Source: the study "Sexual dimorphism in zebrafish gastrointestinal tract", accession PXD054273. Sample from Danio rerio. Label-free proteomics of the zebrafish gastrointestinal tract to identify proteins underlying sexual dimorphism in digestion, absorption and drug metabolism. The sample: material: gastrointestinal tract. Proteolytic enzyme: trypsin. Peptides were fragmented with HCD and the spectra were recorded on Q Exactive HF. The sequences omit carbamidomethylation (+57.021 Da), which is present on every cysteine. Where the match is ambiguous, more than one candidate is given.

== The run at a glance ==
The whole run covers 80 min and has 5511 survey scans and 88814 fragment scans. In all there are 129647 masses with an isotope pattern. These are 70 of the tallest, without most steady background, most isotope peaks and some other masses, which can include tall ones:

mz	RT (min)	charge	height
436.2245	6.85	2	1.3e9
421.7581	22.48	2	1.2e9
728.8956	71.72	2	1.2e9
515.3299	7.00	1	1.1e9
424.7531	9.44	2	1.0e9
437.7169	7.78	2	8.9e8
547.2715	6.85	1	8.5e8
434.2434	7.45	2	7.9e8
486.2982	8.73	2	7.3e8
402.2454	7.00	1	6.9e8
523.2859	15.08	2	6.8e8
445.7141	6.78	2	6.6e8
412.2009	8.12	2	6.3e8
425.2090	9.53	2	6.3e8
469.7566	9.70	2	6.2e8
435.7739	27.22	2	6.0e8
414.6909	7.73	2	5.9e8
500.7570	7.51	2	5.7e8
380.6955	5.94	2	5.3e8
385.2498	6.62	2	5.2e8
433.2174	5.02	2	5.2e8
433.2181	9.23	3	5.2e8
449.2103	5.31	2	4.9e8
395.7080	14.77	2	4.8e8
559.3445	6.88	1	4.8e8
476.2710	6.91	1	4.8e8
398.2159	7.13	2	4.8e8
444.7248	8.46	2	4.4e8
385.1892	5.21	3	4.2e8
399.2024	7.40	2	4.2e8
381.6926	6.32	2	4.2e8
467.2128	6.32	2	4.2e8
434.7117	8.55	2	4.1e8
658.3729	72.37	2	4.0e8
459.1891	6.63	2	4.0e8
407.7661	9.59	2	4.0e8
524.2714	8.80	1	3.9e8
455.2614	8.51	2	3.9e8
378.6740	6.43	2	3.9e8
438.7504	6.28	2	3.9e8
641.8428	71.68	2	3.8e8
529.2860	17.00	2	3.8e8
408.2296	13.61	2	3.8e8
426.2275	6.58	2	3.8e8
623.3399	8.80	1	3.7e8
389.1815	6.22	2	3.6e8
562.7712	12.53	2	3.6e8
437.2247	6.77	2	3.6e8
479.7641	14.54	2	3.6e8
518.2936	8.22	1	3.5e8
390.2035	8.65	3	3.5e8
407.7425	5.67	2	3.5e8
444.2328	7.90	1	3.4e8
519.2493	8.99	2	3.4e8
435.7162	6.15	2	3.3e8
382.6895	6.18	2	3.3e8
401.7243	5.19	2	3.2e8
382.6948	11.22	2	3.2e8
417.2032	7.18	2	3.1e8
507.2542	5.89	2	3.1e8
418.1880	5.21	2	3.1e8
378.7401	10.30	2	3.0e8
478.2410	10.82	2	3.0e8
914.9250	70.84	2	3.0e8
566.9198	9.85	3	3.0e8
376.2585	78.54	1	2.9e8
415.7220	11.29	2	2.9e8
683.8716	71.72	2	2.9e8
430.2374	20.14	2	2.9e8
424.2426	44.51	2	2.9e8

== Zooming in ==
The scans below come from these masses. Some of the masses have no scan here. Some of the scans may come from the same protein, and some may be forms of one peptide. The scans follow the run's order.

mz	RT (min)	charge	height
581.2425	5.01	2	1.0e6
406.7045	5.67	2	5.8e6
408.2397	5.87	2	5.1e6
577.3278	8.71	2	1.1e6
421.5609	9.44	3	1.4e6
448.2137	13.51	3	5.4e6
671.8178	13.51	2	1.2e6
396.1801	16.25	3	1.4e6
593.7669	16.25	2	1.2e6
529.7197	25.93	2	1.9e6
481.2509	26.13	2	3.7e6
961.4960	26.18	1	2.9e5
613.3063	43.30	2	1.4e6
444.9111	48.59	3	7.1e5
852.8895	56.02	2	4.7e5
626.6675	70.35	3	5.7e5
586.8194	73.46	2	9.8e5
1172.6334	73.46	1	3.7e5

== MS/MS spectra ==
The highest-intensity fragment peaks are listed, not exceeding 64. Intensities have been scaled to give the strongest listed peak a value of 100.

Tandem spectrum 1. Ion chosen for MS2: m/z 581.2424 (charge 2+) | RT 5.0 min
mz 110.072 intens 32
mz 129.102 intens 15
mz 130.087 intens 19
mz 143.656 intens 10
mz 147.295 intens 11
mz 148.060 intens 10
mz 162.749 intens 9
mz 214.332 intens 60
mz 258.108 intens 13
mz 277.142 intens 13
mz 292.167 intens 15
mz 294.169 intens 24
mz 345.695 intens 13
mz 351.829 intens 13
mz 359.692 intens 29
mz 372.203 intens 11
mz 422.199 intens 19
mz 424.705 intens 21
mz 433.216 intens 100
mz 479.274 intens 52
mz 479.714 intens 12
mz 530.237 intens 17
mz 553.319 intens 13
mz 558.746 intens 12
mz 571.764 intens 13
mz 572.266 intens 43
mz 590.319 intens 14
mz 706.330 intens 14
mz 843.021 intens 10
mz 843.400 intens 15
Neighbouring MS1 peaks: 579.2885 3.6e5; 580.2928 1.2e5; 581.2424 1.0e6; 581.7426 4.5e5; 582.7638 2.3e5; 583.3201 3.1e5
Best candidate: [Acetyl]-M[Oxidation]EGDVDFYK
Confidence in the match: 0.90
Labelled peaks:
mz 110.072 intens 32 = none
mz 129.102 intens 15 = y1-H2O
mz 130.087 intens 19 = y1-NH3
mz 143.656 intens 10 = none
mz 147.295 intens 11 = none
mz 148.060 intens 10 = none
mz 162.749 intens 9 = none
mz 214.332 intens 60 = none
mz 258.108 intens 13 = none
mz 277.142 intens 13 = none
mz 292.167 intens 15 = y2-H2O
mz 294.169 intens 24 = none
mz 345.695 intens 13 = none
mz 351.829 intens 13 = none
mz 359.692 intens 29 = none
mz 372.203 intens 11 = none
mz 422.199 intens 19 = y7^2
mz 424.705 intens 21 = none
mz 433.216 intens 100 = none
mz 479.274 intens 52 = none
mz 479.714 intens 12 = none
mz 530.237 intens 17 = none
mz 553.319 intens 13 = none
mz 558.746 intens 12 = none
mz 571.764 intens 13 = none
mz 572.266 intens 43 = y4
mz 590.319 intens 14 = none
mz 706.330 intens 14 = none
mz 843.021 intens 10 = none
mz 843.400 intens 15 = y7

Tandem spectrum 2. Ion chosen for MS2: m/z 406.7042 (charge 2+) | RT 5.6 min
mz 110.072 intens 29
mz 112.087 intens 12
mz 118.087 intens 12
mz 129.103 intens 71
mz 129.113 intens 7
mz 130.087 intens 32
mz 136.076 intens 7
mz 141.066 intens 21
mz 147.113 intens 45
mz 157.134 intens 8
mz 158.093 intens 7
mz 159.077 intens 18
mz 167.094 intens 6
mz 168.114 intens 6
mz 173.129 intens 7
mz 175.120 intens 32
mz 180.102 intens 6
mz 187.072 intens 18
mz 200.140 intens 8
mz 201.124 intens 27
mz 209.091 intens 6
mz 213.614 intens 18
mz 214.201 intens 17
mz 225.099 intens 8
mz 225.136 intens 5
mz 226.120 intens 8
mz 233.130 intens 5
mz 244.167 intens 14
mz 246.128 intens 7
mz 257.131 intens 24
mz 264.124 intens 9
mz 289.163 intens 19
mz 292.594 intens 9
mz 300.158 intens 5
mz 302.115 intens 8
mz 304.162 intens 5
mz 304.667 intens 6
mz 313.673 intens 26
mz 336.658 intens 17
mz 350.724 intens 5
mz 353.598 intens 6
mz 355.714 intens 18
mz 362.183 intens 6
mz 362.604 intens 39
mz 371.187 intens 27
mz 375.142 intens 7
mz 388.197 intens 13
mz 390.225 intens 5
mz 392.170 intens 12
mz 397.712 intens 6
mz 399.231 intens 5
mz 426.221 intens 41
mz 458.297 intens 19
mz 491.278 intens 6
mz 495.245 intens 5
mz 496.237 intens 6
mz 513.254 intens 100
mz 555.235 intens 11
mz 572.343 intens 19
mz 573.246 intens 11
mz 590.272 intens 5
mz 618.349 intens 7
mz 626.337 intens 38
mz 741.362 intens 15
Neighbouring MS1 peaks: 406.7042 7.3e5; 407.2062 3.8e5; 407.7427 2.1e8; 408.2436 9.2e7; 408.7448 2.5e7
Best candidate: ADLSHNR
Confidence in the match: 0.99
Labelled peaks:
mz 110.072 intens 29 = imm. H
mz 112.087 intens 12 = imm. R-NH3
mz 118.087 intens 12 = none
mz 129.103 intens 71 = none
mz 129.113 intens 7 = imm. R
mz 130.087 intens 32 = none
mz 136.076 intens 7 = none
mz 141.066 intens 21 = none
mz 147.113 intens 45 = none
mz 157.134 intens 8 = none
mz 158.093 intens 7 = y1-NH3
mz 159.077 intens 18 = a2
mz 167.094 intens 6 = none
mz 168.114 intens 6 = none
mz 173.129 intens 7 = int LS-CO
mz 175.120 intens 32 = y1
mz 180.102 intens 6 = none
mz 187.072 intens 18 = b2
mz 200.140 intens 8 = none
mz 201.124 intens 27 = int LS
mz 209.091 intens 6 = none
mz 213.614 intens 18 = none
mz 214.201 intens 17 = none
mz 225.099 intens 8 = int SH
mz 225.136 intens 5 = none
mz 226.120 intens 8 = none
mz 233.130 intens 5 = none
mz 244.167 intens 14 = none
mz 246.128 intens 7 = none
mz 257.131 intens 24 = y4^2
mz 264.124 intens 9 = none
mz 289.163 intens 19 = y2
mz 292.594 intens 9 = none
mz 300.158 intens 5 = b3
mz 302.115 intens 8 = none
mz 304.162 intens 5 = none
mz 304.667 intens 6 = y5-H2O^2
mz 313.673 intens 26 = y5^2
mz 336.658 intens 17 = none
mz 350.724 intens 5 = none
mz 353.598 intens 6 = none
mz 355.714 intens 18 = none
mz 362.183 intens 6 = y6-H2O^2
mz 362.604 intens 39 = none
mz 371.187 intens 27 = y6^2
mz 375.142 intens 7 = none
mz 388.197 intens 13 = none
mz 390.225 intens 5 = none
mz 392.170 intens 12 = none
mz 397.712 intens 6 = none
mz 399.231 intens 5 = none
mz 426.221 intens 41 = y3
mz 458.297 intens 19 = none
mz 491.278 intens 6 = none
mz 495.245 intens 5 = y4-H2O
mz 496.237 intens 6 = none
mz 513.254 intens 100 = y4
mz 555.235 intens 11 = none
mz 572.343 intens 19 = none
mz 573.246 intens 11 = none
mz 590.272 intens 5 = none
mz 618.349 intens 7 = none
mz 626.337 intens 38 = y5
mz 741.362 intens 15 = y6

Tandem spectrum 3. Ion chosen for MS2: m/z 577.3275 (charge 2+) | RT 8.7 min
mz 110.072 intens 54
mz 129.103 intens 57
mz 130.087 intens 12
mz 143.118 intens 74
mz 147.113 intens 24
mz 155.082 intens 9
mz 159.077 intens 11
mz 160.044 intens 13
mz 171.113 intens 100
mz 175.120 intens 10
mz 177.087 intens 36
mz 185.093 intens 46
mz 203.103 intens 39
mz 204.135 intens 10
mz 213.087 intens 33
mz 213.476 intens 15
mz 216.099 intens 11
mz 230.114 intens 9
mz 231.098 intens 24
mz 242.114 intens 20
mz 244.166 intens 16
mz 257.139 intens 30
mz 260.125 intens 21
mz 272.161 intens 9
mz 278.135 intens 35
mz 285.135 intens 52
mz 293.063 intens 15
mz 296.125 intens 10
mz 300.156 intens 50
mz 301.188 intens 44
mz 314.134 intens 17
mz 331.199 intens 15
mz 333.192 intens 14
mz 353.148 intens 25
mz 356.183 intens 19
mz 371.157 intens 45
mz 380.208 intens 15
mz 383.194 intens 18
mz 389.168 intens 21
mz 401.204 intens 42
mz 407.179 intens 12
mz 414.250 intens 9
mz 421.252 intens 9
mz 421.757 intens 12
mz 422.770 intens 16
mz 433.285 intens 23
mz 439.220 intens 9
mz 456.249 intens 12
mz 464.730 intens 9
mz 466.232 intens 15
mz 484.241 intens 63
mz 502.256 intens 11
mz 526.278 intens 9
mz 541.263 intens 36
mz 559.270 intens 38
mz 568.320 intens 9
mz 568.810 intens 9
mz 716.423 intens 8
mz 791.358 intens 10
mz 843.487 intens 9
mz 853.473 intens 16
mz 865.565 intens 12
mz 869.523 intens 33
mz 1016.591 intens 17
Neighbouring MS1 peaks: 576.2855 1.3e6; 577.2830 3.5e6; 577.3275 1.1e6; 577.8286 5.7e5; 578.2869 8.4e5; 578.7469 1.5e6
Best candidate: HFLQAQKPGK
Confidence in the match: 0.99
Labelled peaks:
mz 110.072 intens 54 = imm. H
mz 129.103 intens 57 = y1-H2O
mz 130.087 intens 12 = y1-NH3
mz 143.118 intens 74 = none
mz 147.113 intens 24 = y1
mz 155.082 intens 9 = none
mz 159.077 intens 11 = none
mz 160.044 intens 13 = none
mz 171.113 intens 100 = none
mz 175.120 intens 10 = none
mz 177.087 intens 36 = none
mz 185.093 intens 46 = none
mz 203.103 intens 39 = none
mz 204.135 intens 10 = y2
mz 213.087 intens 33 = none
mz 213.476 intens 15 = none
mz 216.099 intens 11 = none
mz 230.114 intens 9 = none
mz 231.098 intens 24 = none
mz 242.114 intens 20 = none
mz 244.166 intens 16 = none
mz 257.139 intens 30 = a2
mz 260.125 intens 21 = none
mz 272.161 intens 9 = none
mz 278.135 intens 35 = none
mz 285.135 intens 52 = b2
mz 293.063 intens 15 = none
mz 296.125 intens 10 = none
mz 300.156 intens 50 = none
mz 301.188 intens 44 = y3
mz 314.134 intens 17 = none
mz 331.199 intens 15 = none
mz 333.192 intens 14 = none
mz 353.148 intens 25 = none
mz 356.183 intens 19 = none
mz 371.157 intens 45 = none
mz 380.208 intens 15 = b3-H2O
mz 383.194 intens 18 = none
mz 389.168 intens 21 = none
mz 401.204 intens 42 = none
mz 407.179 intens 12 = none
mz 414.250 intens 9 = none
mz 421.252 intens 9 = none
mz 421.757 intens 12 = none
mz 422.770 intens 16 = none
mz 433.285 intens 23 = none
mz 439.220 intens 9 = none
mz 456.249 intens 12 = none
mz 464.730 intens 9 = none
mz 466.232 intens 15 = none
mz 484.241 intens 63 = none
mz 502.256 intens 11 = none
mz 526.278 intens 9 = b4
mz 541.263 intens 36 = none
mz 559.270 intens 38 = none
mz 568.320 intens 9 = precursor-H2O^2
mz 568.810 intens 9 = precursor-NH3^2
mz 716.423 intens 8 = none
mz 791.358 intens 10 = none
mz 843.487 intens 9 = none
mz 853.473 intens 16 = b7
mz 865.565 intens 12 = none
mz 869.523 intens 33 = y8
mz 1016.591 intens 17 = y9

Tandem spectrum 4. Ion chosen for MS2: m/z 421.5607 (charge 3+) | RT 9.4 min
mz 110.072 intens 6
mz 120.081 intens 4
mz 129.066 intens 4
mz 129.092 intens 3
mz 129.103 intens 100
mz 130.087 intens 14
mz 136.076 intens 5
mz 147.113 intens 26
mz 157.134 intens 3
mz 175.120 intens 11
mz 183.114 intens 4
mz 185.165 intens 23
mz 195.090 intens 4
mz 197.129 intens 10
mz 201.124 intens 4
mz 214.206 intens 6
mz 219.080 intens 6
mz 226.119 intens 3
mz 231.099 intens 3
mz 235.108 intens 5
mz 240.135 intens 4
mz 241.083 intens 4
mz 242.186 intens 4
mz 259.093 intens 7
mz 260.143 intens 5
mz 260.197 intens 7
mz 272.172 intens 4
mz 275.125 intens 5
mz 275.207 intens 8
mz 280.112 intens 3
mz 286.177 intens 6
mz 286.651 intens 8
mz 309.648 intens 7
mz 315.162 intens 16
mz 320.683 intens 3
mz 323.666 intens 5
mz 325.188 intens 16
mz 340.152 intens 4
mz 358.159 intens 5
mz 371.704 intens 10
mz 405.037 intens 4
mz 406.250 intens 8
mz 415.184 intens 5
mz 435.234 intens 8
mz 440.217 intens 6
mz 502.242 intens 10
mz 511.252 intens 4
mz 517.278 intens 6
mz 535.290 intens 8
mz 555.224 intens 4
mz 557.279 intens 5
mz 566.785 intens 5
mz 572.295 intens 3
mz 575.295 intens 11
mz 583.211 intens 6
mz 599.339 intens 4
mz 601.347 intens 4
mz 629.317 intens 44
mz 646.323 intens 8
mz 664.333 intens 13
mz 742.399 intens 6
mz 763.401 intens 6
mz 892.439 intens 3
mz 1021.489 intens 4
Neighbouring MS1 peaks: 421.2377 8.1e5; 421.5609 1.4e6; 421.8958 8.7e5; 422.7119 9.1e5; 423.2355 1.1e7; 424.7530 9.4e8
Best candidate: LKEEVEEMKK
Confidence in the match: 0.99
Labelled peaks:
mz 110.072 intens 6 = none
mz 120.081 intens 4 = none
mz 129.066 intens 4 = none
mz 129.092 intens 3 = none
mz 129.103 intens 100 = y1-H2O
mz 130.087 intens 14 = y1-NH3
mz 136.076 intens 5 = none
mz 147.113 intens 26 = y1
mz 157.134 intens 3 = none
mz 175.120 intens 11 = none
mz 183.114 intens 4 = none
mz 185.165 intens 23 = none
mz 195.090 intens 4 = none
mz 197.129 intens 10 = none
mz 201.124 intens 4 = none
mz 214.206 intens 6 = none
mz 219.080 intens 6 = none
mz 226.119 intens 3 = none
mz 231.099 intens 3 = none
mz 235.108 intens 5 = none
mz 240.135 intens 4 = none
mz 241.083 intens 4 = none
mz 242.186 intens 4 = b2
mz 259.093 intens 7 = none
mz 260.143 intens 5 = none
mz 260.197 intens 7 = none
mz 272.172 intens 4 = none
mz 275.125 intens 5 = none
mz 275.207 intens 8 = y2
mz 280.112 intens 3 = none
mz 286.177 intens 6 = none
mz 286.651 intens 8 = none
mz 309.648 intens 7 = none
mz 315.162 intens 16 = none
mz 320.683 intens 3 = none
mz 323.666 intens 5 = y5-H2O^2
mz 325.188 intens 16 = none
mz 340.152 intens 4 = int EEV-H2O
mz 358.159 intens 5 = int EEV
mz 371.704 intens 10 = none
mz 405.037 intens 4 = none
mz 406.250 intens 8 = y3
mz 415.184 intens 5 = none
mz 435.234 intens 8 = none
mz 440.217 intens 6 = none
mz 502.242 intens 10 = y8-H2O^2
mz 511.252 intens 4 = y8^2
mz 517.278 intens 6 = y4-H2O
mz 535.290 intens 8 = y4
mz 555.224 intens 4 = none
mz 557.279 intens 5 = none
mz 566.785 intens 5 = y9-NH3^2
mz 572.295 intens 3 = none
mz 575.295 intens 11 = y9^2
mz 583.211 intens 6 = none
mz 599.339 intens 4 = b5
mz 601.347 intens 4 = none
mz 629.317 intens 44 = none
mz 646.323 intens 8 = y5-H2O
mz 664.333 intens 13 = y5
mz 742.399 intens 6 = none
mz 763.401 intens 6 = y6
mz 892.439 intens 3 = y7
mz 1021.489 intens 4 = y8

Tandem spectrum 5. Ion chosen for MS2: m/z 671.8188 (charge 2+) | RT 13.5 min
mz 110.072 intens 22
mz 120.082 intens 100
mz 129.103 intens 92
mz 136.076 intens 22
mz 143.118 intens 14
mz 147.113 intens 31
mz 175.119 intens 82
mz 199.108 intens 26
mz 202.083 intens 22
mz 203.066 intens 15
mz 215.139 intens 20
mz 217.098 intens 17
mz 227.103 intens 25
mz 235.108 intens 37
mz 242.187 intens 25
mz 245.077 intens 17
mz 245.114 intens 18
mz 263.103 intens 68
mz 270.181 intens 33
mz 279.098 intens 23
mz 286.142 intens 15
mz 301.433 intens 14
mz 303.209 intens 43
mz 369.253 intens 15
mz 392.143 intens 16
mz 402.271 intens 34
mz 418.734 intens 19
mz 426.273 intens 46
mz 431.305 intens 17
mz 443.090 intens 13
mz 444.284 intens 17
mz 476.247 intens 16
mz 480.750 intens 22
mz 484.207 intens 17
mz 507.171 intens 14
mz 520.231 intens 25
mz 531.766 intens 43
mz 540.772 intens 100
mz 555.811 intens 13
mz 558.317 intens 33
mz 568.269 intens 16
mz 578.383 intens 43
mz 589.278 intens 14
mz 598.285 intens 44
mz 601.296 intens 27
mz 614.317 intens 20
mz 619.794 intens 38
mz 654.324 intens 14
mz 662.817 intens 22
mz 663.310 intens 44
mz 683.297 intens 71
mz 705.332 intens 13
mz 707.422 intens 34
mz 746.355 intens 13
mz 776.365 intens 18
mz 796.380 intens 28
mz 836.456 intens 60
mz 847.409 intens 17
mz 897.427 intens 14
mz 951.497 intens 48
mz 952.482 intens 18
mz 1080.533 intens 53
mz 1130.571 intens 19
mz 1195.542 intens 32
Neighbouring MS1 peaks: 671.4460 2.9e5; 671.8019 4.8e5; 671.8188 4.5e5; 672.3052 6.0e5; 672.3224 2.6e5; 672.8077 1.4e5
Best candidate: FDEDEEFKKR
Confidence in the match: 0.99
Labelled peaks:
mz 110.072 intens 22 = none
mz 120.082 intens 100 = imm. F
mz 129.103 intens 92 = none
mz 136.076 intens 22 = none
mz 143.118 intens 14 = none
mz 147.113 intens 31 = none
mz 175.119 intens 82 = y1
mz 199.108 intens 26 = none
mz 202.083 intens 22 = none
mz 203.066 intens 15 = none
mz 215.139 intens 20 = none
mz 217.098 intens 17 = none
mz 227.103 intens 25 = none
mz 235.108 intens 37 = a2
mz 242.187 intens 25 = none
mz 245.077 intens 17 = int DE
mz 245.114 intens 18 = none
mz 263.103 intens 68 = b2
mz 270.181 intens 33 = none
mz 279.098 intens 23 = none
mz 286.142 intens 15 = none
mz 301.433 intens 14 = none
mz 303.209 intens 43 = y2
mz 369.253 intens 15 = none
mz 392.143 intens 16 = b3
mz 402.271 intens 34 = none
mz 418.734 intens 19 = y6^2
mz 426.273 intens 46 = none
mz 431.305 intens 17 = y3
mz 443.090 intens 13 = none
mz 444.284 intens 17 = none
mz 476.247 intens 16 = y7^2
mz 480.750 intens 22 = none
mz 484.207 intens 17 = none
mz 507.171 intens 14 = b4
mz 520.231 intens 25 = none
mz 531.766 intens 43 = y8-H2O^2
mz 540.772 intens 100 = y8^2
mz 555.811 intens 13 = none
mz 558.317 intens 33 = none
mz 568.269 intens 16 = none
mz 578.383 intens 43 = y4
mz 589.278 intens 14 = y9-H2O^2
mz 598.285 intens 44 = y9^2
mz 601.296 intens 27 = none
mz 614.317 intens 20 = none
mz 619.794 intens 38 = none
mz 654.324 intens 14 = none
mz 662.817 intens 22 = precursor-H2O^2
mz 663.310 intens 44 = precursor-NH3^2
mz 683.297 intens 71 = none
mz 705.332 intens 13 = none
mz 707.422 intens 34 = y5
mz 746.355 intens 13 = none
mz 776.365 intens 18 = none
mz 796.380 intens 28 = none
mz 836.456 intens 60 = y6
mz 847.409 intens 17 = none
mz 897.427 intens 14 = none
mz 951.497 intens 48 = y7
mz 952.482 intens 18 = none
mz 1080.533 intens 53 = y8
mz 1130.571 intens 19 = none
mz 1195.542 intens 32 = y9

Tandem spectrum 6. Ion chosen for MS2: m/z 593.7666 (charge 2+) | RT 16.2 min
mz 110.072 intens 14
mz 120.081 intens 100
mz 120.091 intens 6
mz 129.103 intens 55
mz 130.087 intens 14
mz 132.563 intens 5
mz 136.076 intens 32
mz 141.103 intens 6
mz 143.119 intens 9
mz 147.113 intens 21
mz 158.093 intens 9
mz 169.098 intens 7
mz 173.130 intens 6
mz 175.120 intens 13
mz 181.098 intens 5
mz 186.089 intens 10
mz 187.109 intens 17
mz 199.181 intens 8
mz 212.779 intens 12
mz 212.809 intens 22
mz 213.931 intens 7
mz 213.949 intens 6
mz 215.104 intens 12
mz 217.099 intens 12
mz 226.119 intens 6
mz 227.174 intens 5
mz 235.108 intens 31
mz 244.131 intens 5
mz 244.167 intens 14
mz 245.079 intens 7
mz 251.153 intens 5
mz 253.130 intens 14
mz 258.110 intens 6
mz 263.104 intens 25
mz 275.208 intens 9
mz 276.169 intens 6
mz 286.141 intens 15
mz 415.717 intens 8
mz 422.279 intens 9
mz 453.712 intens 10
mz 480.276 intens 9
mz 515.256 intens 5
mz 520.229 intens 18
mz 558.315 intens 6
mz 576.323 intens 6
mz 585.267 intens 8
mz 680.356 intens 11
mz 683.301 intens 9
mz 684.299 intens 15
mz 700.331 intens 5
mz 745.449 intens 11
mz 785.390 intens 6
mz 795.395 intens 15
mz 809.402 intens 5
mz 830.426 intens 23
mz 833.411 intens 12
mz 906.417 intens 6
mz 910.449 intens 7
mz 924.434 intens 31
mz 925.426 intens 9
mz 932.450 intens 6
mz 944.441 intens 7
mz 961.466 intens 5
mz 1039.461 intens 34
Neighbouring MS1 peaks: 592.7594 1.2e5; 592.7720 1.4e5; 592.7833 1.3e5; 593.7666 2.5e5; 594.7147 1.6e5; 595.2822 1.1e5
Relative to scan 5, this peptide measures about 156.10 Da lighter. Recurring here: scan 5's b2. Moved by the same mass: scan 5's y3 to 275.208 (y2 here), y4 to 422.279 (y3 here), y6 to 680.356 (y5 here), y7 to 795.395 (y6 here), y8 to 924.434 (y7 here).
Best candidate: FDEDEEFKK
Confidence in the match: 0.99
Labelled peaks:
mz 110.072 intens 14 = none
mz 120.081 intens 100 = imm. F
mz 120.091 intens 6 = none
mz 129.103 intens 55 = y1-H2O
mz 130.087 intens 14 = y1-NH3
mz 132.563 intens 5 = none
mz 136.076 intens 32 = none
mz 141.103 intens 6 = none
mz 143.119 intens 9 = none
mz 147.113 intens 21 = y1
mz 158.093 intens 9 = none
mz 169.098 intens 7 = none
mz 173.130 intens 6 = none
mz 175.120 intens 13 = none
mz 181.098 intens 5 = none
mz 186.089 intens 10 = none
mz 187.109 intens 17 = none
mz 199.181 intens 8 = none
mz 212.779 intens 12 = none
mz 212.809 intens 22 = none
mz 213.931 intens 7 = none
mz 213.949 intens 6 = none
mz 215.104 intens 12 = none
mz 217.099 intens 12 = none
mz 226.119 intens 6 = none
mz 227.174 intens 5 = none
mz 235.108 intens 31 = a2
mz 244.131 intens 5 = none
mz 244.167 intens 14 = none
mz 245.079 intens 7 = none
mz 251.153 intens 5 = none
mz 253.130 intens 14 = none
mz 258.110 intens 6 = none
mz 263.104 intens 25 = b2
mz 275.208 intens 9 = y2
mz 276.169 intens 6 = none
mz 286.141 intens 15 = none
mz 415.717 intens 8 = none
mz 422.279 intens 9 = y3
mz 453.712 intens 10 = y7-H2O^2
mz 480.276 intens 9 = none
mz 515.256 intens 5 = none
mz 520.229 intens 18 = y8^2
mz 558.315 intens 6 = none
mz 576.323 intens 6 = none
mz 585.267 intens 8 = none
mz 680.356 intens 11 = y5
mz 683.301 intens 9 = none
mz 684.299 intens 15 = none
mz 700.331 intens 5 = none
mz 745.449 intens 11 = none
mz 785.390 intens 6 = none
mz 795.395 intens 15 = y6
mz 809.402 intens 5 = none
mz 830.426 intens 23 = none
mz 833.411 intens 12 = none
mz 906.417 intens 6 = y7-H2O
mz 910.449 intens 7 = none
mz 924.434 intens 31 = y7
mz 925.426 intens 9 = none
mz 932.450 intens 6 = none
mz 944.441 intens 7 = none
mz 961.466 intens 5 = none
mz 1039.461 intens 34 = y8

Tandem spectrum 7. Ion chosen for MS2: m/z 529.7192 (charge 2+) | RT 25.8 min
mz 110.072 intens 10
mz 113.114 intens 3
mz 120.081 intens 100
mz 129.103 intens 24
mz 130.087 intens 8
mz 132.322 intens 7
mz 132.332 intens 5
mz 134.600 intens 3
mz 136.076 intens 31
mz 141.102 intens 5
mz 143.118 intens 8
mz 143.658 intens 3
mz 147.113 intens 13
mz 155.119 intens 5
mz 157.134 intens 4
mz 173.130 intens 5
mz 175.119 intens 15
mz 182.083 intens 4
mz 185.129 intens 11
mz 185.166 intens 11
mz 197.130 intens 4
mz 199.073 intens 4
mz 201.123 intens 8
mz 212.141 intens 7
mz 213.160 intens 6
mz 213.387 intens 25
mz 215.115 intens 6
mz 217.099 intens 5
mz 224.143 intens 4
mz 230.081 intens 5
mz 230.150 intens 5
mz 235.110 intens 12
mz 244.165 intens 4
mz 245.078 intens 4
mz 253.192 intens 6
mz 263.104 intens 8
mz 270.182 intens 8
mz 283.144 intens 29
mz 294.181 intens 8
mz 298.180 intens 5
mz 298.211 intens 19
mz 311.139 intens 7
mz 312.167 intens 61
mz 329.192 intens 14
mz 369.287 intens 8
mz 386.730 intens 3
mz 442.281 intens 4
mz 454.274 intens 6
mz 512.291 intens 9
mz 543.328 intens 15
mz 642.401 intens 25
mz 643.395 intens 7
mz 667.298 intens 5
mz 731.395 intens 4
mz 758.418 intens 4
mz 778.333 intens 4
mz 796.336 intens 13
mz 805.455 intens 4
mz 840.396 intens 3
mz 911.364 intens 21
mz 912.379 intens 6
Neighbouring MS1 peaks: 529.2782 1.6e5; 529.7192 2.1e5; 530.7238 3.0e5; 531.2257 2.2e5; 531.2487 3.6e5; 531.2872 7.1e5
Against scan 6, this peptide measures about 128.09 Da lighter. The peaks in common include scan 6's b2 and y1. Moved by the same mass: scan 6's y3 to 294.181 (y2 here), y6 to 667.298 (y5 here), y7 to 796.336 (y6 here), y8 to 911.364 (y7 here).
Best candidate: FDEDEEFK
Confidence in the match: 0.98
Labelled peaks:
mz 110.072 intens 10 = none
mz 113.114 intens 3 = none
mz 120.081 intens 100 = imm. F
mz 129.103 intens 24 = y1-H2O
mz 130.087 intens 8 = y1-NH3
mz 132.322 intens 7 = none
mz 132.332 intens 5 = none
mz 134.600 intens 3 = none
mz 136.076 intens 31 = none
mz 141.102 intens 5 = none
mz 143.118 intens 8 = none
mz 143.658 intens 3 = none
mz 147.113 intens 13 = y1
mz 155.119 intens 5 = none
mz 157.134 intens 4 = none
mz 173.130 intens 5 = none
mz 175.119 intens 15 = none
mz 182.083 intens 4 = none
mz 185.129 intens 11 = none
mz 185.166 intens 11 = none
mz 197.130 intens 4 = none
mz 199.073 intens 4 = none
mz 201.123 intens 8 = none
mz 212.141 intens 7 = none
mz 213.160 intens 6 = none
mz 213.387 intens 25 = none
mz 215.115 intens 6 = none
mz 217.099 intens 5 = none
mz 224.143 intens 4 = none
mz 230.081 intens 5 = none
mz 230.150 intens 5 = none
mz 235.110 intens 12 = a2
mz 244.165 intens 4 = none
mz 245.078 intens 4 = none
mz 253.192 intens 6 = none
mz 263.104 intens 8 = b2
mz 270.182 intens 8 = none
mz 283.144 intens 29 = none
mz 294.181 intens 8 = y2
mz 298.180 intens 5 = none
mz 298.211 intens 19 = none
mz 311.139 intens 7 = none
mz 312.167 intens 61 = none
mz 329.192 intens 14 = none
mz 369.287 intens 8 = none
mz 386.730 intens 3 = none
mz 442.281 intens 4 = none
mz 454.274 intens 6 = none
mz 512.291 intens 9 = none
mz 543.328 intens 15 = none
mz 642.401 intens 25 = none
mz 643.395 intens 7 = none
mz 667.298 intens 5 = y5
mz 731.395 intens 4 = none
mz 758.418 intens 4 = none
mz 778.333 intens 4 = y6-H2O
mz 796.336 intens 13 = y6
mz 805.455 intens 4 = none
mz 840.396 intens 3 = none
mz 911.364 intens 21 = y7
mz 912.379 intens 6 = none

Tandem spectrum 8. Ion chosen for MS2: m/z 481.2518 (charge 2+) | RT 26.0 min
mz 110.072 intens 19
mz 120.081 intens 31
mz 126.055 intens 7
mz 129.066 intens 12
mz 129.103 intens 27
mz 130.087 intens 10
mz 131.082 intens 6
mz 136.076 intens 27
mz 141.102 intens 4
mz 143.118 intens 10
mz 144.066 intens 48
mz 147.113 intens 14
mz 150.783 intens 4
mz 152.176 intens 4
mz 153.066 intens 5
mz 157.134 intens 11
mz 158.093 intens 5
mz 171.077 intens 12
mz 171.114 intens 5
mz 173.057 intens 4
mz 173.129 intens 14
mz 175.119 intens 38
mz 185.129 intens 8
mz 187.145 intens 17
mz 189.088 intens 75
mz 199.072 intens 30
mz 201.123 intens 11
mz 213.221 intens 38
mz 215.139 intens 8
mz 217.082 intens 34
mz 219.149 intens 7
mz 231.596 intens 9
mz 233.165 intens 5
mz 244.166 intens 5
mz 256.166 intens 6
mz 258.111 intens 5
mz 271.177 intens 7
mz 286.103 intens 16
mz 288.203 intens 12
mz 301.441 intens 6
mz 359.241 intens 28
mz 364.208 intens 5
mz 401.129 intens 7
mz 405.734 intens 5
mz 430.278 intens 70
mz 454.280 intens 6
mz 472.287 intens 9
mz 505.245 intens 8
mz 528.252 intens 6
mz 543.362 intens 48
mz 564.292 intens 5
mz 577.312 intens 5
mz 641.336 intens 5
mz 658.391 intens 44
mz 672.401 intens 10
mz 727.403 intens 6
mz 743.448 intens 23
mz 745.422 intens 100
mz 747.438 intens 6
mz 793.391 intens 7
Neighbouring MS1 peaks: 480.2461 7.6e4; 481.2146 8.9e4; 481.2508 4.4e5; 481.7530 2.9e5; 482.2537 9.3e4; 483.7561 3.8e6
Best candidate: DTSDLAAIR
Confidence in the match: 0.99
Labelled peaks:
mz 110.072 intens 19 = none
mz 120.081 intens 31 = none
mz 126.055 intens 7 = none
mz 129.066 intens 12 = none
mz 129.103 intens 27 = none
mz 130.087 intens 10 = none
mz 131.082 intens 6 = none
mz 136.076 intens 27 = none
mz 141.102 intens 4 = none
mz 143.118 intens 10 = none
mz 144.066 intens 48 = none
mz 147.113 intens 14 = none
mz 150.783 intens 4 = none
mz 152.176 intens 4 = none
mz 153.066 intens 5 = none
mz 157.134 intens 11 = int LA-CO
mz 158.093 intens 5 = y1-NH3
mz 171.077 intens 12 = none
mz 171.114 intens 5 = none
mz 173.057 intens 4 = none
mz 173.129 intens 14 = none
mz 175.119 intens 38 = y1
mz 185.129 intens 8 = int LA
mz 187.145 intens 17 = none
mz 189.088 intens 75 = a2
mz 199.072 intens 30 = b2-H2O
mz 201.123 intens 11 = none
mz 213.221 intens 38 = none
mz 215.139 intens 8 = none
mz 217.082 intens 34 = b2
mz 219.149 intens 7 = none
mz 231.596 intens 9 = none
mz 233.165 intens 5 = none
mz 244.166 intens 5 = none
mz 256.166 intens 6 = int LAA
mz 258.111 intens 5 = none
mz 271.177 intens 7 = y2-NH3
mz 286.103 intens 16 = b3-H2O
mz 288.203 intens 12 = y2
mz 301.441 intens 6 = none
mz 359.241 intens 28 = y3
mz 364.208 intens 5 = y7-H2O^2
mz 401.129 intens 7 = b4-H2O
mz 405.734 intens 5 = none
mz 430.278 intens 70 = y4
mz 454.280 intens 6 = none
mz 472.287 intens 9 = none
mz 505.245 intens 8 = none
mz 528.252 intens 6 = none
mz 543.362 intens 48 = y5
mz 564.292 intens 5 = none
mz 577.312 intens 5 = none
mz 641.336 intens 5 = none
mz 658.391 intens 44 = y6
mz 672.401 intens 10 = none
mz 727.403 intens 6 = none
mz 743.448 intens 23 = none
mz 745.422 intens 100 = y7
mz 747.438 intens 6 = none
mz 793.391 intens 7 = none

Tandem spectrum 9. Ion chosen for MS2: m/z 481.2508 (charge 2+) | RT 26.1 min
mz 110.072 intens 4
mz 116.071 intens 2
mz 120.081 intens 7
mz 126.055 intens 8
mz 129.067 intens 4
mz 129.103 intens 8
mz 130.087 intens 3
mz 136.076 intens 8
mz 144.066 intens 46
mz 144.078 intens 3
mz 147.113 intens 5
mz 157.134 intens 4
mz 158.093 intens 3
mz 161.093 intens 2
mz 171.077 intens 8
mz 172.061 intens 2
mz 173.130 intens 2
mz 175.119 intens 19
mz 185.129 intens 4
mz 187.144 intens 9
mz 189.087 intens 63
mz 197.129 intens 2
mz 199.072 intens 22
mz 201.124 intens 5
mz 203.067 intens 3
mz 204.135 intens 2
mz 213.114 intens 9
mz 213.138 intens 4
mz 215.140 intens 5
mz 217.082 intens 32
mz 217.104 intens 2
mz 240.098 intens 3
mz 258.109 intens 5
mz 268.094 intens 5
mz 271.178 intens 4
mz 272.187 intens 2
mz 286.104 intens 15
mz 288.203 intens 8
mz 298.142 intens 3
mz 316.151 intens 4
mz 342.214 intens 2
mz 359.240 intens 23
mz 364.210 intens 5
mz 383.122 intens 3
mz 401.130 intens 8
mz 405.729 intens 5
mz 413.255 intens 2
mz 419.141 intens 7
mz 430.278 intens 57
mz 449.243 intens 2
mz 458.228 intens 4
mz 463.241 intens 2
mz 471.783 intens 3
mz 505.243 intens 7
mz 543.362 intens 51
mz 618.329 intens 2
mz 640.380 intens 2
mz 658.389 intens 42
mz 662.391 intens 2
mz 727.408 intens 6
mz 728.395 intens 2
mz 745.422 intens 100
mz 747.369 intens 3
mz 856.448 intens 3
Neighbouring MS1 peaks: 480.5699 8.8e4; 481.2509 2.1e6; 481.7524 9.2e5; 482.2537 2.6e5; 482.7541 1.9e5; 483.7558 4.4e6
Same precursor as scan 8 and at about the same time. Recurring here: that scan's b2, y1, y2, y3, y4, y5, y6 and y7.
Best candidate: DTSDLAAIR
Confidence in the match: 0.99
Labelled peaks:
mz 110.072 intens 4 = none
mz 116.071 intens 2 = none
mz 120.081 intens 7 = none
mz 126.055 intens 8 = none
mz 129.067 intens 4 = none
mz 129.103 intens 8 = none
mz 130.087 intens 3 = none
mz 136.076 intens 8 = none
mz 144.066 intens 46 = none
mz 144.078 intens 3 = none
mz 147.113 intens 5 = none
mz 157.134 intens 4 = int LA-CO
mz 158.093 intens 3 = y1-NH3
mz 161.093 intens 2 = none
mz 171.077 intens 8 = none
mz 172.061 intens 2 = none
mz 173.130 intens 2 = none
mz 175.119 intens 19 = y1
mz 185.129 intens 4 = int LA
mz 187.144 intens 9 = none
mz 189.087 intens 63 = a2
mz 197.129 intens 2 = none
mz 199.072 intens 22 = b2-H2O
mz 201.124 intens 5 = none
mz 203.067 intens 3 = int SD
mz 204.135 intens 2 = none
mz 213.114 intens 9 = none
mz 213.138 intens 4 = none
mz 215.140 intens 5 = none
mz 217.082 intens 32 = b2
mz 217.104 intens 2 = none
mz 240.098 intens 3 = none
mz 258.109 intens 5 = none
mz 268.094 intens 5 = none
mz 271.178 intens 4 = y2-NH3
mz 272.187 intens 2 = y5^2
mz 286.104 intens 15 = b3-H2O
mz 288.203 intens 8 = y2
mz 298.142 intens 3 = int SDL-H2O
mz 316.151 intens 4 = int SDL
mz 342.214 intens 2 = y3-NH3
mz 359.240 intens 23 = y3
mz 364.210 intens 5 = y7-H2O^2
mz 383.122 intens 3 = none
mz 401.130 intens 8 = b4-H2O
mz 405.729 intens 5 = none
mz 413.255 intens 2 = y4-NH3
mz 419.141 intens 7 = b4
mz 430.278 intens 57 = y4
mz 449.243 intens 2 = none
mz 458.228 intens 4 = none
mz 463.241 intens 2 = none
mz 471.783 intens 3 = none
mz 505.243 intens 7 = none
mz 543.362 intens 51 = y5
mz 618.329 intens 2 = none
mz 640.380 intens 2 = y6-H2O
mz 658.389 intens 42 = y6
mz 662.391 intens 2 = none
mz 727.408 intens 6 = y7-H2O
mz 728.395 intens 2 = y7-NH3
mz 745.422 intens 100 = y7
mz 747.369 intens 3 = none
mz 856.448 intens 3 = none

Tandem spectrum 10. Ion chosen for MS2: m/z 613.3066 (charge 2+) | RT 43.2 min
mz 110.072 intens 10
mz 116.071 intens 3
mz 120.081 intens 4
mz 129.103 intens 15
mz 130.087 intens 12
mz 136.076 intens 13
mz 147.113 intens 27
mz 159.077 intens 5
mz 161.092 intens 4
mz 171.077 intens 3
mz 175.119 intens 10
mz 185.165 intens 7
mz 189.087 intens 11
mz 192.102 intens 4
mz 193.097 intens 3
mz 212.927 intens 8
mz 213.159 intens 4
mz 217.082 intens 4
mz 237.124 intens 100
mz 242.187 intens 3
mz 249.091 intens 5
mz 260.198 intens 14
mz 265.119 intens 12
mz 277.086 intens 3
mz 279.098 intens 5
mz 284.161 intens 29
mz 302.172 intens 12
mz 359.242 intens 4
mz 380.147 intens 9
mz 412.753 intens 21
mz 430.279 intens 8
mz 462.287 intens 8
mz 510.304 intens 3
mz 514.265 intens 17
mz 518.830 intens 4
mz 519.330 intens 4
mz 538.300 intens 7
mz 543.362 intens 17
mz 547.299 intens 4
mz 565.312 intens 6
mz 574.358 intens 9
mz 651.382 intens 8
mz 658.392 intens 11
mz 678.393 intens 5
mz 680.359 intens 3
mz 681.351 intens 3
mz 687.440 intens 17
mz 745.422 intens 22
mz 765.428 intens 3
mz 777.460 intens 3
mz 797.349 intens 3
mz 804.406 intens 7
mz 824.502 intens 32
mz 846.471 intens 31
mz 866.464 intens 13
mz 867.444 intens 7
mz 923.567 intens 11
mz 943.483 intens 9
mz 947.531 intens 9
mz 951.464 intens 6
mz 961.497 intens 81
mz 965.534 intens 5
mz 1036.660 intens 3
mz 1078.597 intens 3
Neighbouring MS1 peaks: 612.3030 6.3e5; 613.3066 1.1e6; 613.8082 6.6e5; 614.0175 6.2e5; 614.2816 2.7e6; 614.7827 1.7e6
Compared with scan 8, the neutral mass is about 264.11 Da heavier. Shared peaks include that scan's y1, y3, y4, y5, y6 and y7.
Best candidate: TYDTSDLAAIR
Confidence in the match: 0.99
Labelled peaks:
mz 110.072 intens 10 = none
mz 116.071 intens 3 = none
mz 120.081 intens 4 = none
mz 129.103 intens 15 = none
mz 130.087 intens 12 = none
mz 136.076 intens 13 = imm. Y
mz 147.113 intens 27 = none
mz 159.077 intens 5 = none
mz 161.092 intens 4 = int TS-CO
mz 171.077 intens 3 = int TS-H2O
mz 175.119 intens 10 = y1
mz 185.165 intens 7 = none
mz 189.087 intens 11 = int TS
mz 192.102 intens 4 = none
mz 193.097 intens 3 = none
mz 212.927 intens 8 = none
mz 213.159 intens 4 = none
mz 217.082 intens 4 = int DT
mz 237.124 intens 100 = a2
mz 242.187 intens 3 = none
mz 249.091 intens 5 = none
mz 260.198 intens 14 = none
mz 265.119 intens 12 = b2
mz 277.086 intens 3 = none
mz 279.098 intens 5 = int YD
mz 284.161 intens 29 = none
mz 302.172 intens 12 = none
mz 359.242 intens 4 = y3
mz 380.147 intens 9 = b3
mz 412.753 intens 21 = none
mz 430.279 intens 8 = y4
mz 462.287 intens 8 = none
mz 510.304 intens 3 = none
mz 514.265 intens 17 = none
mz 518.830 intens 4 = none
mz 519.330 intens 4 = none
mz 538.300 intens 7 = none
mz 543.362 intens 17 = y5
mz 547.299 intens 4 = none
mz 565.312 intens 6 = none
mz 574.358 intens 9 = none
mz 651.382 intens 8 = none
mz 658.392 intens 11 = y6
mz 678.393 intens 5 = none
mz 680.359 intens 3 = none
mz 681.351 intens 3 = none
mz 687.440 intens 17 = none
mz 745.422 intens 22 = y7
mz 765.428 intens 3 = none
mz 777.460 intens 3 = none
mz 797.349 intens 3 = none
mz 804.406 intens 7 = none
mz 824.502 intens 32 = none
mz 846.471 intens 31 = y8
mz 866.464 intens 13 = none
mz 867.444 intens 7 = none
mz 923.567 intens 11 = none
mz 943.483 intens 9 = y9-H2O
mz 947.531 intens 9 = none
mz 951.464 intens 6 = none
mz 961.497 intens 81 = y9
mz 965.534 intens 5 = none
mz 1036.660 intens 3 = none
mz 1078.597 intens 3 = none

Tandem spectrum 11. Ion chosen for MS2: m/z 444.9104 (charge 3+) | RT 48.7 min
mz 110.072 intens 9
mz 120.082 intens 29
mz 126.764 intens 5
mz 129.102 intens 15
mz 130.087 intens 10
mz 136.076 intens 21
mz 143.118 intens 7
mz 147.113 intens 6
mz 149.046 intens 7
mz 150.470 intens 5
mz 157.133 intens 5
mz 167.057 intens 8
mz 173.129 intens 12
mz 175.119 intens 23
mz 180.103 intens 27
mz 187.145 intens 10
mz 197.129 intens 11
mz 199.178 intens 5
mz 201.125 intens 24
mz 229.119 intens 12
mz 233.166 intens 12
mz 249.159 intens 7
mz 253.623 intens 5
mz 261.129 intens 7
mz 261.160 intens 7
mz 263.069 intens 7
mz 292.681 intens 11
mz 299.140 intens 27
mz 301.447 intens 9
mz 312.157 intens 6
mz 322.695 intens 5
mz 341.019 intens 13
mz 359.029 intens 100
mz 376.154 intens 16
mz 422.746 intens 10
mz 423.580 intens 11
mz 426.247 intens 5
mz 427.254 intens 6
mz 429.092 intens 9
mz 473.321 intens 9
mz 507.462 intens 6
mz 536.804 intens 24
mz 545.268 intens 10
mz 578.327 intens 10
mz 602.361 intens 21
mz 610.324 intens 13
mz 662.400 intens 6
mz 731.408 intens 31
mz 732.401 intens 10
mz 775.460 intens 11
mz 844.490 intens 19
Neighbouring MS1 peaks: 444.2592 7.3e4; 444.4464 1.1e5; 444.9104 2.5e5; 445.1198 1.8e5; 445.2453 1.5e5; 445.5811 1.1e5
Best candidate: LM[Oxidation]DLLEEGLKR
Confidence in the match: 0.99
Labelled peaks:
mz 110.072 intens 9 = none
mz 120.082 intens 29 = none
mz 126.764 intens 5 = none
mz 129.102 intens 15 = none
mz 130.087 intens 10 = none
mz 136.076 intens 21 = none
mz 143.118 intens 7 = none
mz 147.113 intens 6 = none
mz 149.046 intens 7 = none
mz 150.470 intens 5 = none
mz 157.133 intens 5 = none
mz 167.057 intens 8 = none
mz 173.129 intens 12 = none
mz 175.119 intens 23 = y1
mz 180.103 intens 27 = none
mz 187.145 intens 10 = none
mz 197.129 intens 11 = b2-CH4SO
mz 199.178 intens 5 = none
mz 201.125 intens 24 = none
mz 229.119 intens 12 = none
mz 233.166 intens 12 = none
mz 249.159 intens 7 = none
mz 253.623 intens 5 = none
mz 261.129 intens 7 = b2
mz 261.160 intens 7 = none
mz 263.069 intens 7 = none
mz 292.681 intens 11 = y5-H2O^2
mz 299.140 intens 27 = none
mz 301.447 intens 9 = none
mz 312.157 intens 6 = b3-CH4SO
mz 322.695 intens 5 = none
mz 341.019 intens 13 = none
mz 359.029 intens 100 = none
mz 376.154 intens 16 = b3
mz 422.746 intens 10 = y7^2
mz 423.580 intens 11 = precursor-CH4SO^3
mz 426.247 intens 5 = none
mz 427.254 intens 6 = none
mz 429.092 intens 9 = none
mz 473.321 intens 9 = y4
mz 507.462 intens 6 = none
mz 536.804 intens 24 = y9^2
mz 545.268 intens 10 = none
mz 578.327 intens 10 = y10-CH4SO^2
mz 602.361 intens 21 = y5
mz 610.324 intens 13 = y10^2
mz 662.400 intens 6 = none
mz 731.408 intens 31 = y6
mz 732.401 intens 10 = none
mz 775.460 intens 11 = none
mz 844.490 intens 19 = y7

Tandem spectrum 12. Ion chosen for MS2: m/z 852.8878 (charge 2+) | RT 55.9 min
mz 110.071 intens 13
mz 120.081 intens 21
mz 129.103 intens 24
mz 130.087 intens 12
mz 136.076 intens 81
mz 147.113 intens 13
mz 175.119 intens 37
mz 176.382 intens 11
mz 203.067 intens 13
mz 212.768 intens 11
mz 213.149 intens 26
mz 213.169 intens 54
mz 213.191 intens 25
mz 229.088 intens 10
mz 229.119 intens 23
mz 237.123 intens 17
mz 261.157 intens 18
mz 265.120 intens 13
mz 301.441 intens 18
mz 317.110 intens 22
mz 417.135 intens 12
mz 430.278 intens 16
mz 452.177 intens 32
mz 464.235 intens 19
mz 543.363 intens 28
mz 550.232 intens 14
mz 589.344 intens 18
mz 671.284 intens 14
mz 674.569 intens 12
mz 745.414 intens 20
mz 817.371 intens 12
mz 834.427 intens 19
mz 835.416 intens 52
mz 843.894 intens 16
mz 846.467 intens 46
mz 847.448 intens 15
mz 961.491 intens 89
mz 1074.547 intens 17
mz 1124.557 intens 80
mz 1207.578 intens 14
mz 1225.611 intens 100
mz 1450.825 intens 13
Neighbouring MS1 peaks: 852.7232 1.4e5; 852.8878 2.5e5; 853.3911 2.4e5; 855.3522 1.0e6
Compared with scan 10, this peptide measures about 479.16 Da heavier. The peaks in common include that scan's y1, y4, y5, y7, y8 and y9.
Best candidate: SDGGYTYDTSDLAAIR
Confidence in the match: 0.99
Labelled peaks:
mz 110.071 intens 13 = none
mz 120.081 intens 21 = none
mz 129.103 intens 24 = none
mz 130.087 intens 12 = none
mz 136.076 intens 81 = imm. Y
mz 147.113 intens 13 = none
mz 175.119 intens 37 = y1
mz 176.382 intens 11 = none
mz 203.067 intens 13 = b2
mz 212.768 intens 11 = none
mz 213.149 intens 26 = none
mz 213.169 intens 54 = none
mz 213.191 intens 25 = none
mz 229.088 intens 10 = none
mz 229.119 intens 23 = int DL
mz 237.123 intens 17 = int YT-CO
mz 261.157 intens 18 = none
mz 265.120 intens 13 = int YT
mz 301.441 intens 18 = none
mz 317.110 intens 22 = b4
mz 417.135 intens 12 = none
mz 430.278 intens 16 = y4
mz 452.177 intens 32 = none
mz 464.235 intens 19 = none
mz 543.363 intens 28 = y5
mz 550.232 intens 14 = none
mz 589.344 intens 18 = none
mz 671.284 intens 14 = none
mz 674.569 intens 12 = none
mz 745.414 intens 20 = y7
mz 817.371 intens 12 = none
mz 834.427 intens 19 = none
mz 835.416 intens 52 = none
mz 843.894 intens 16 = precursor-H2O^2
mz 846.467 intens 46 = y8
mz 847.448 intens 15 = none
mz 961.491 intens 89 = y9
mz 1074.547 intens 17 = none
mz 1124.557 intens 80 = y10
mz 1207.578 intens 14 = none
mz 1225.611 intens 100 = y11
mz 1450.825 intens 13 = none

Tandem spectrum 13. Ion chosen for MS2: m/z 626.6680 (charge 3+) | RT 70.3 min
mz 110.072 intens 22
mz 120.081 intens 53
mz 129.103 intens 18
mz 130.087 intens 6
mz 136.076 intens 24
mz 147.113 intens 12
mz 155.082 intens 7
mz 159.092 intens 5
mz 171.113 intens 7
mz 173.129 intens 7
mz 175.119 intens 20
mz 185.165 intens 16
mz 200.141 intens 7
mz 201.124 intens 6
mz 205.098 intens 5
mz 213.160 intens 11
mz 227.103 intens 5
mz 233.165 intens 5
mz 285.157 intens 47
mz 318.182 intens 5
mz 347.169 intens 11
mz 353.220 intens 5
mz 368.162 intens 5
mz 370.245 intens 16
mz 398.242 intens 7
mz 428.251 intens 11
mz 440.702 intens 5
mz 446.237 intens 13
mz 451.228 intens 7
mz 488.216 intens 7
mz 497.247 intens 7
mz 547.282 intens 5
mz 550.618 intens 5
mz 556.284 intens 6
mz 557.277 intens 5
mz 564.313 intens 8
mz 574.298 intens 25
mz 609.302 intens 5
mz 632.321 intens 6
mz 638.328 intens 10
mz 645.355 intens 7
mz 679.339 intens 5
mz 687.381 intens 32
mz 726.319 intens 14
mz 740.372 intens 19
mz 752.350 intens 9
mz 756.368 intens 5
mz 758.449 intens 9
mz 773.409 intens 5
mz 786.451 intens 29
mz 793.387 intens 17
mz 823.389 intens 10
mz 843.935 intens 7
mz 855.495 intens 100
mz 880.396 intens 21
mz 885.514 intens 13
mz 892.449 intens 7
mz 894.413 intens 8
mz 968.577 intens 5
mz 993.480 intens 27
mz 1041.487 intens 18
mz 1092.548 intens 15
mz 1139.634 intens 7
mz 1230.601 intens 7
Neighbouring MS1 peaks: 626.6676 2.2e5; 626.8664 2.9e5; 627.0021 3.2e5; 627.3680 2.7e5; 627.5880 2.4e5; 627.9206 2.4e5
Best candidate: THPNFEPGLVVLQVGDR
Confidence in the match: 0.99
Labelled peaks:
mz 110.072 intens 22 = imm. H
mz 120.081 intens 53 = imm. F
mz 129.103 intens 18 = none
mz 130.087 intens 6 = none
mz 136.076 intens 24 = none
mz 147.113 intens 12 = none
mz 155.082 intens 7 = none
mz 159.092 intens 5 = none
mz 171.113 intens 7 = none
mz 173.129 intens 7 = none
mz 175.119 intens 20 = y1
mz 185.165 intens 16 = none
mz 200.141 intens 7 = none
mz 201.124 intens 6 = none
mz 205.098 intens 5 = none
mz 213.160 intens 11 = none
mz 227.103 intens 5 = none
mz 233.165 intens 5 = none
mz 285.157 intens 47 = none
mz 318.182 intens 5 = none
mz 347.169 intens 11 = y3
mz 353.220 intens 5 = none
mz 368.162 intens 5 = none
mz 370.245 intens 16 = none
mz 398.242 intens 7 = none
mz 428.251 intens 11 = none
mz 440.702 intens 5 = b8^2
mz 446.237 intens 13 = y4
mz 451.228 intens 7 = none
mz 488.216 intens 7 = int PNFE
mz 497.247 intens 7 = b9^2
mz 547.282 intens 5 = none
mz 550.618 intens 5 = none
mz 556.284 intens 6 = y5-H2O
mz 557.277 intens 5 = none
mz 564.313 intens 8 = none
mz 574.298 intens 25 = y5
mz 609.302 intens 5 = none
mz 632.321 intens 6 = none
mz 638.328 intens 10 = none
mz 645.355 intens 7 = none
mz 679.339 intens 5 = none
mz 687.381 intens 32 = y6
mz 726.319 intens 14 = b6
mz 740.372 intens 19 = none
mz 752.350 intens 9 = none
mz 756.368 intens 5 = none
mz 758.449 intens 9 = none
mz 773.409 intens 5 = none
mz 786.451 intens 29 = y7
mz 793.387 intens 17 = none
mz 823.389 intens 10 = none
mz 843.935 intens 7 = b16-NH3^2
mz 855.495 intens 100 = none
mz 880.396 intens 21 = b8
mz 885.514 intens 13 = y8
mz 892.449 intens 7 = none
mz 894.413 intens 8 = none
mz 968.577 intens 5 = none
mz 993.480 intens 27 = b9
mz 1041.487 intens 18 = none
mz 1092.548 intens 15 = b10
mz 1139.634 intens 7 = none
mz 1230.601 intens 7 = none
Another precursor seems to contribute: IGNLPLVEELR (2+, m/z 626.87): 171.113 [b2]; 285.157 [b3]; 398.242 [b4]; 645.355 [y5]; 855.495 [y7]; 968.577 [y8]

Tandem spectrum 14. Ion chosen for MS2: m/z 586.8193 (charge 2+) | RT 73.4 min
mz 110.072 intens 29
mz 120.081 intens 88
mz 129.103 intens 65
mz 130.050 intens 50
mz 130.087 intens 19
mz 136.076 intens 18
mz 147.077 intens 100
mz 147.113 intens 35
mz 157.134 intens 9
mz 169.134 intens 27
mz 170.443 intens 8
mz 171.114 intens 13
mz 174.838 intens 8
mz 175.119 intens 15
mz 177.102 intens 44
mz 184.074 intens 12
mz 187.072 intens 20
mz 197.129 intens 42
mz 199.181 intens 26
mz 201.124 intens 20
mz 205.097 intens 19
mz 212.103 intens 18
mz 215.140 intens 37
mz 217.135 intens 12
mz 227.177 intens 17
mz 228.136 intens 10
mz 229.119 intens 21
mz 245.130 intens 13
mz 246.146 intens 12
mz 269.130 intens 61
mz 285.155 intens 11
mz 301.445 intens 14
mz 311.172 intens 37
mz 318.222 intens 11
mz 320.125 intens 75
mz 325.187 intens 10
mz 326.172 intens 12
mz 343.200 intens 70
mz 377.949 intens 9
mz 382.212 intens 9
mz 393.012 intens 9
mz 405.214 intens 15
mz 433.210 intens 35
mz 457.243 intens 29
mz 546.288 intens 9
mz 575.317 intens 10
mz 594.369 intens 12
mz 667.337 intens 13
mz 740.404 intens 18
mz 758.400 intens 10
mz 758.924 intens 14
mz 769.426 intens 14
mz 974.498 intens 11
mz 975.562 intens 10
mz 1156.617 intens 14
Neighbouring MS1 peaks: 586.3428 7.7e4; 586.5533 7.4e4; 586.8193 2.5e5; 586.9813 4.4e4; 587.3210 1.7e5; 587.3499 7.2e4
Best candidate: GFDILGINPVQ
Confidence in the match: 0.99
Labelled peaks:
mz 110.072 intens 29 = none
mz 120.081 intens 88 = imm. F
mz 129.103 intens 65 = none
mz 130.050 intens 50 = y1-NH3
mz 130.087 intens 19 = none
mz 136.076 intens 18 = none
mz 147.077 intens 100 = y1
mz 147.113 intens 35 = none
mz 157.134 intens 9 = none
mz 169.134 intens 27 = int PV-CO
mz 170.443 intens 8 = none
mz 171.114 intens 13 = int LG
mz 174.838 intens 8 = none
mz 175.119 intens 15 = none
mz 177.102 intens 44 = a2
mz 184.074 intens 12 = none
mz 187.072 intens 20 = none
mz 197.129 intens 42 = int PV
mz 199.181 intens 26 = int IL-CO
mz 201.124 intens 20 = none
mz 205.097 intens 19 = b2
mz 212.103 intens 18 = int NP
mz 215.140 intens 37 = none
mz 217.135 intens 12 = none
mz 227.177 intens 17 = int IL
mz 228.136 intens 10 = y2-H2O
mz 229.119 intens 21 = y2-NH3
mz 245.130 intens 13 = none
mz 246.146 intens 12 = y2
mz 269.130 intens 61 = none
mz 285.155 intens 11 = int GIN
mz 301.445 intens 14 = none
mz 311.172 intens 37 = int NPV
mz 318.222 intens 11 = none
mz 320.125 intens 75 = b3
mz 325.187 intens 10 = y3-H2O
mz 326.172 intens 12 = y3-NH3
mz 343.200 intens 70 = y3
mz 377.949 intens 9 = none
mz 382.212 intens 9 = int GINP
mz 393.012 intens 9 = none
mz 405.214 intens 15 = a4
mz 433.210 intens 35 = b4
mz 457.243 intens 29 = y4
mz 546.288 intens 9 = b5
mz 575.317 intens 10 = none
mz 594.369 intens 12 = none
mz 667.337 intens 13 = none
mz 740.404 intens 18 = none
mz 758.400 intens 10 = none
mz 758.924 intens 14 = none
mz 769.426 intens 14 = none
mz 974.498 intens 11 = none
mz 975.562 intens 10 = none
mz 1156.617 intens 14 = none

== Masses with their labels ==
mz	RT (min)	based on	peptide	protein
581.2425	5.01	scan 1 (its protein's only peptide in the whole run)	[Acetyl]-M[Oxidation]EGDVDFYK	ppfibp2a (rests on one peptide)
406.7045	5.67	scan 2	ADLSHNR	rars1
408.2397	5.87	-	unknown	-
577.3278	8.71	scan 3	HFLQAQKPGK	mthfd1b
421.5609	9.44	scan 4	LKEEVEEMKK	mthfd1b
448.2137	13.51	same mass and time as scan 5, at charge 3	FDEDEEFKKR	rars1
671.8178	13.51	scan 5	FDEDEEFKKR	rars1
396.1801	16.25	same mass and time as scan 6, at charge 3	FDEDEEFKK	rars1
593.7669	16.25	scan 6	FDEDEEFKK	rars1
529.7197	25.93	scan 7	FDEDEEFK	rars1
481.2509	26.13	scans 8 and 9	DTSDLAAIR	rars1
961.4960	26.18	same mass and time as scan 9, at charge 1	DTSDLAAIR	rars1
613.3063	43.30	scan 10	TYDTSDLAAIR	rars1
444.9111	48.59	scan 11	LM[Oxidation]DLLEEGLKR	rars1
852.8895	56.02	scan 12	SDGGYTYDTSDLAAIR	rars1
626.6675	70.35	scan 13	THPNFEPGLVVLQVGDR	mthfd1b
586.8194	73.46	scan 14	GFDILGINPVQ	rars1
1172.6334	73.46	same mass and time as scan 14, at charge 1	GFDILGINPVQ	rars1

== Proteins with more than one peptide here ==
- Scans 2, 5, 6, 7, 8, 9, 10, 11, 12 and 14: 9 peptides of Arginine--tRNA ligase, cytoplasmic (rars1, Q7ZVF4). These scans cover residues 281-290, 379-394, 463-473, 507-513 and 649-659 of its 661 residues.
- Scans 3, 4 and 13: 3 peptides of C-1-tetrahydrofolate synthase, cytoplasmic (mthfd1b, Q7ZVV5). These scans cover residues 19-45 and 292-301 of its 934 residues.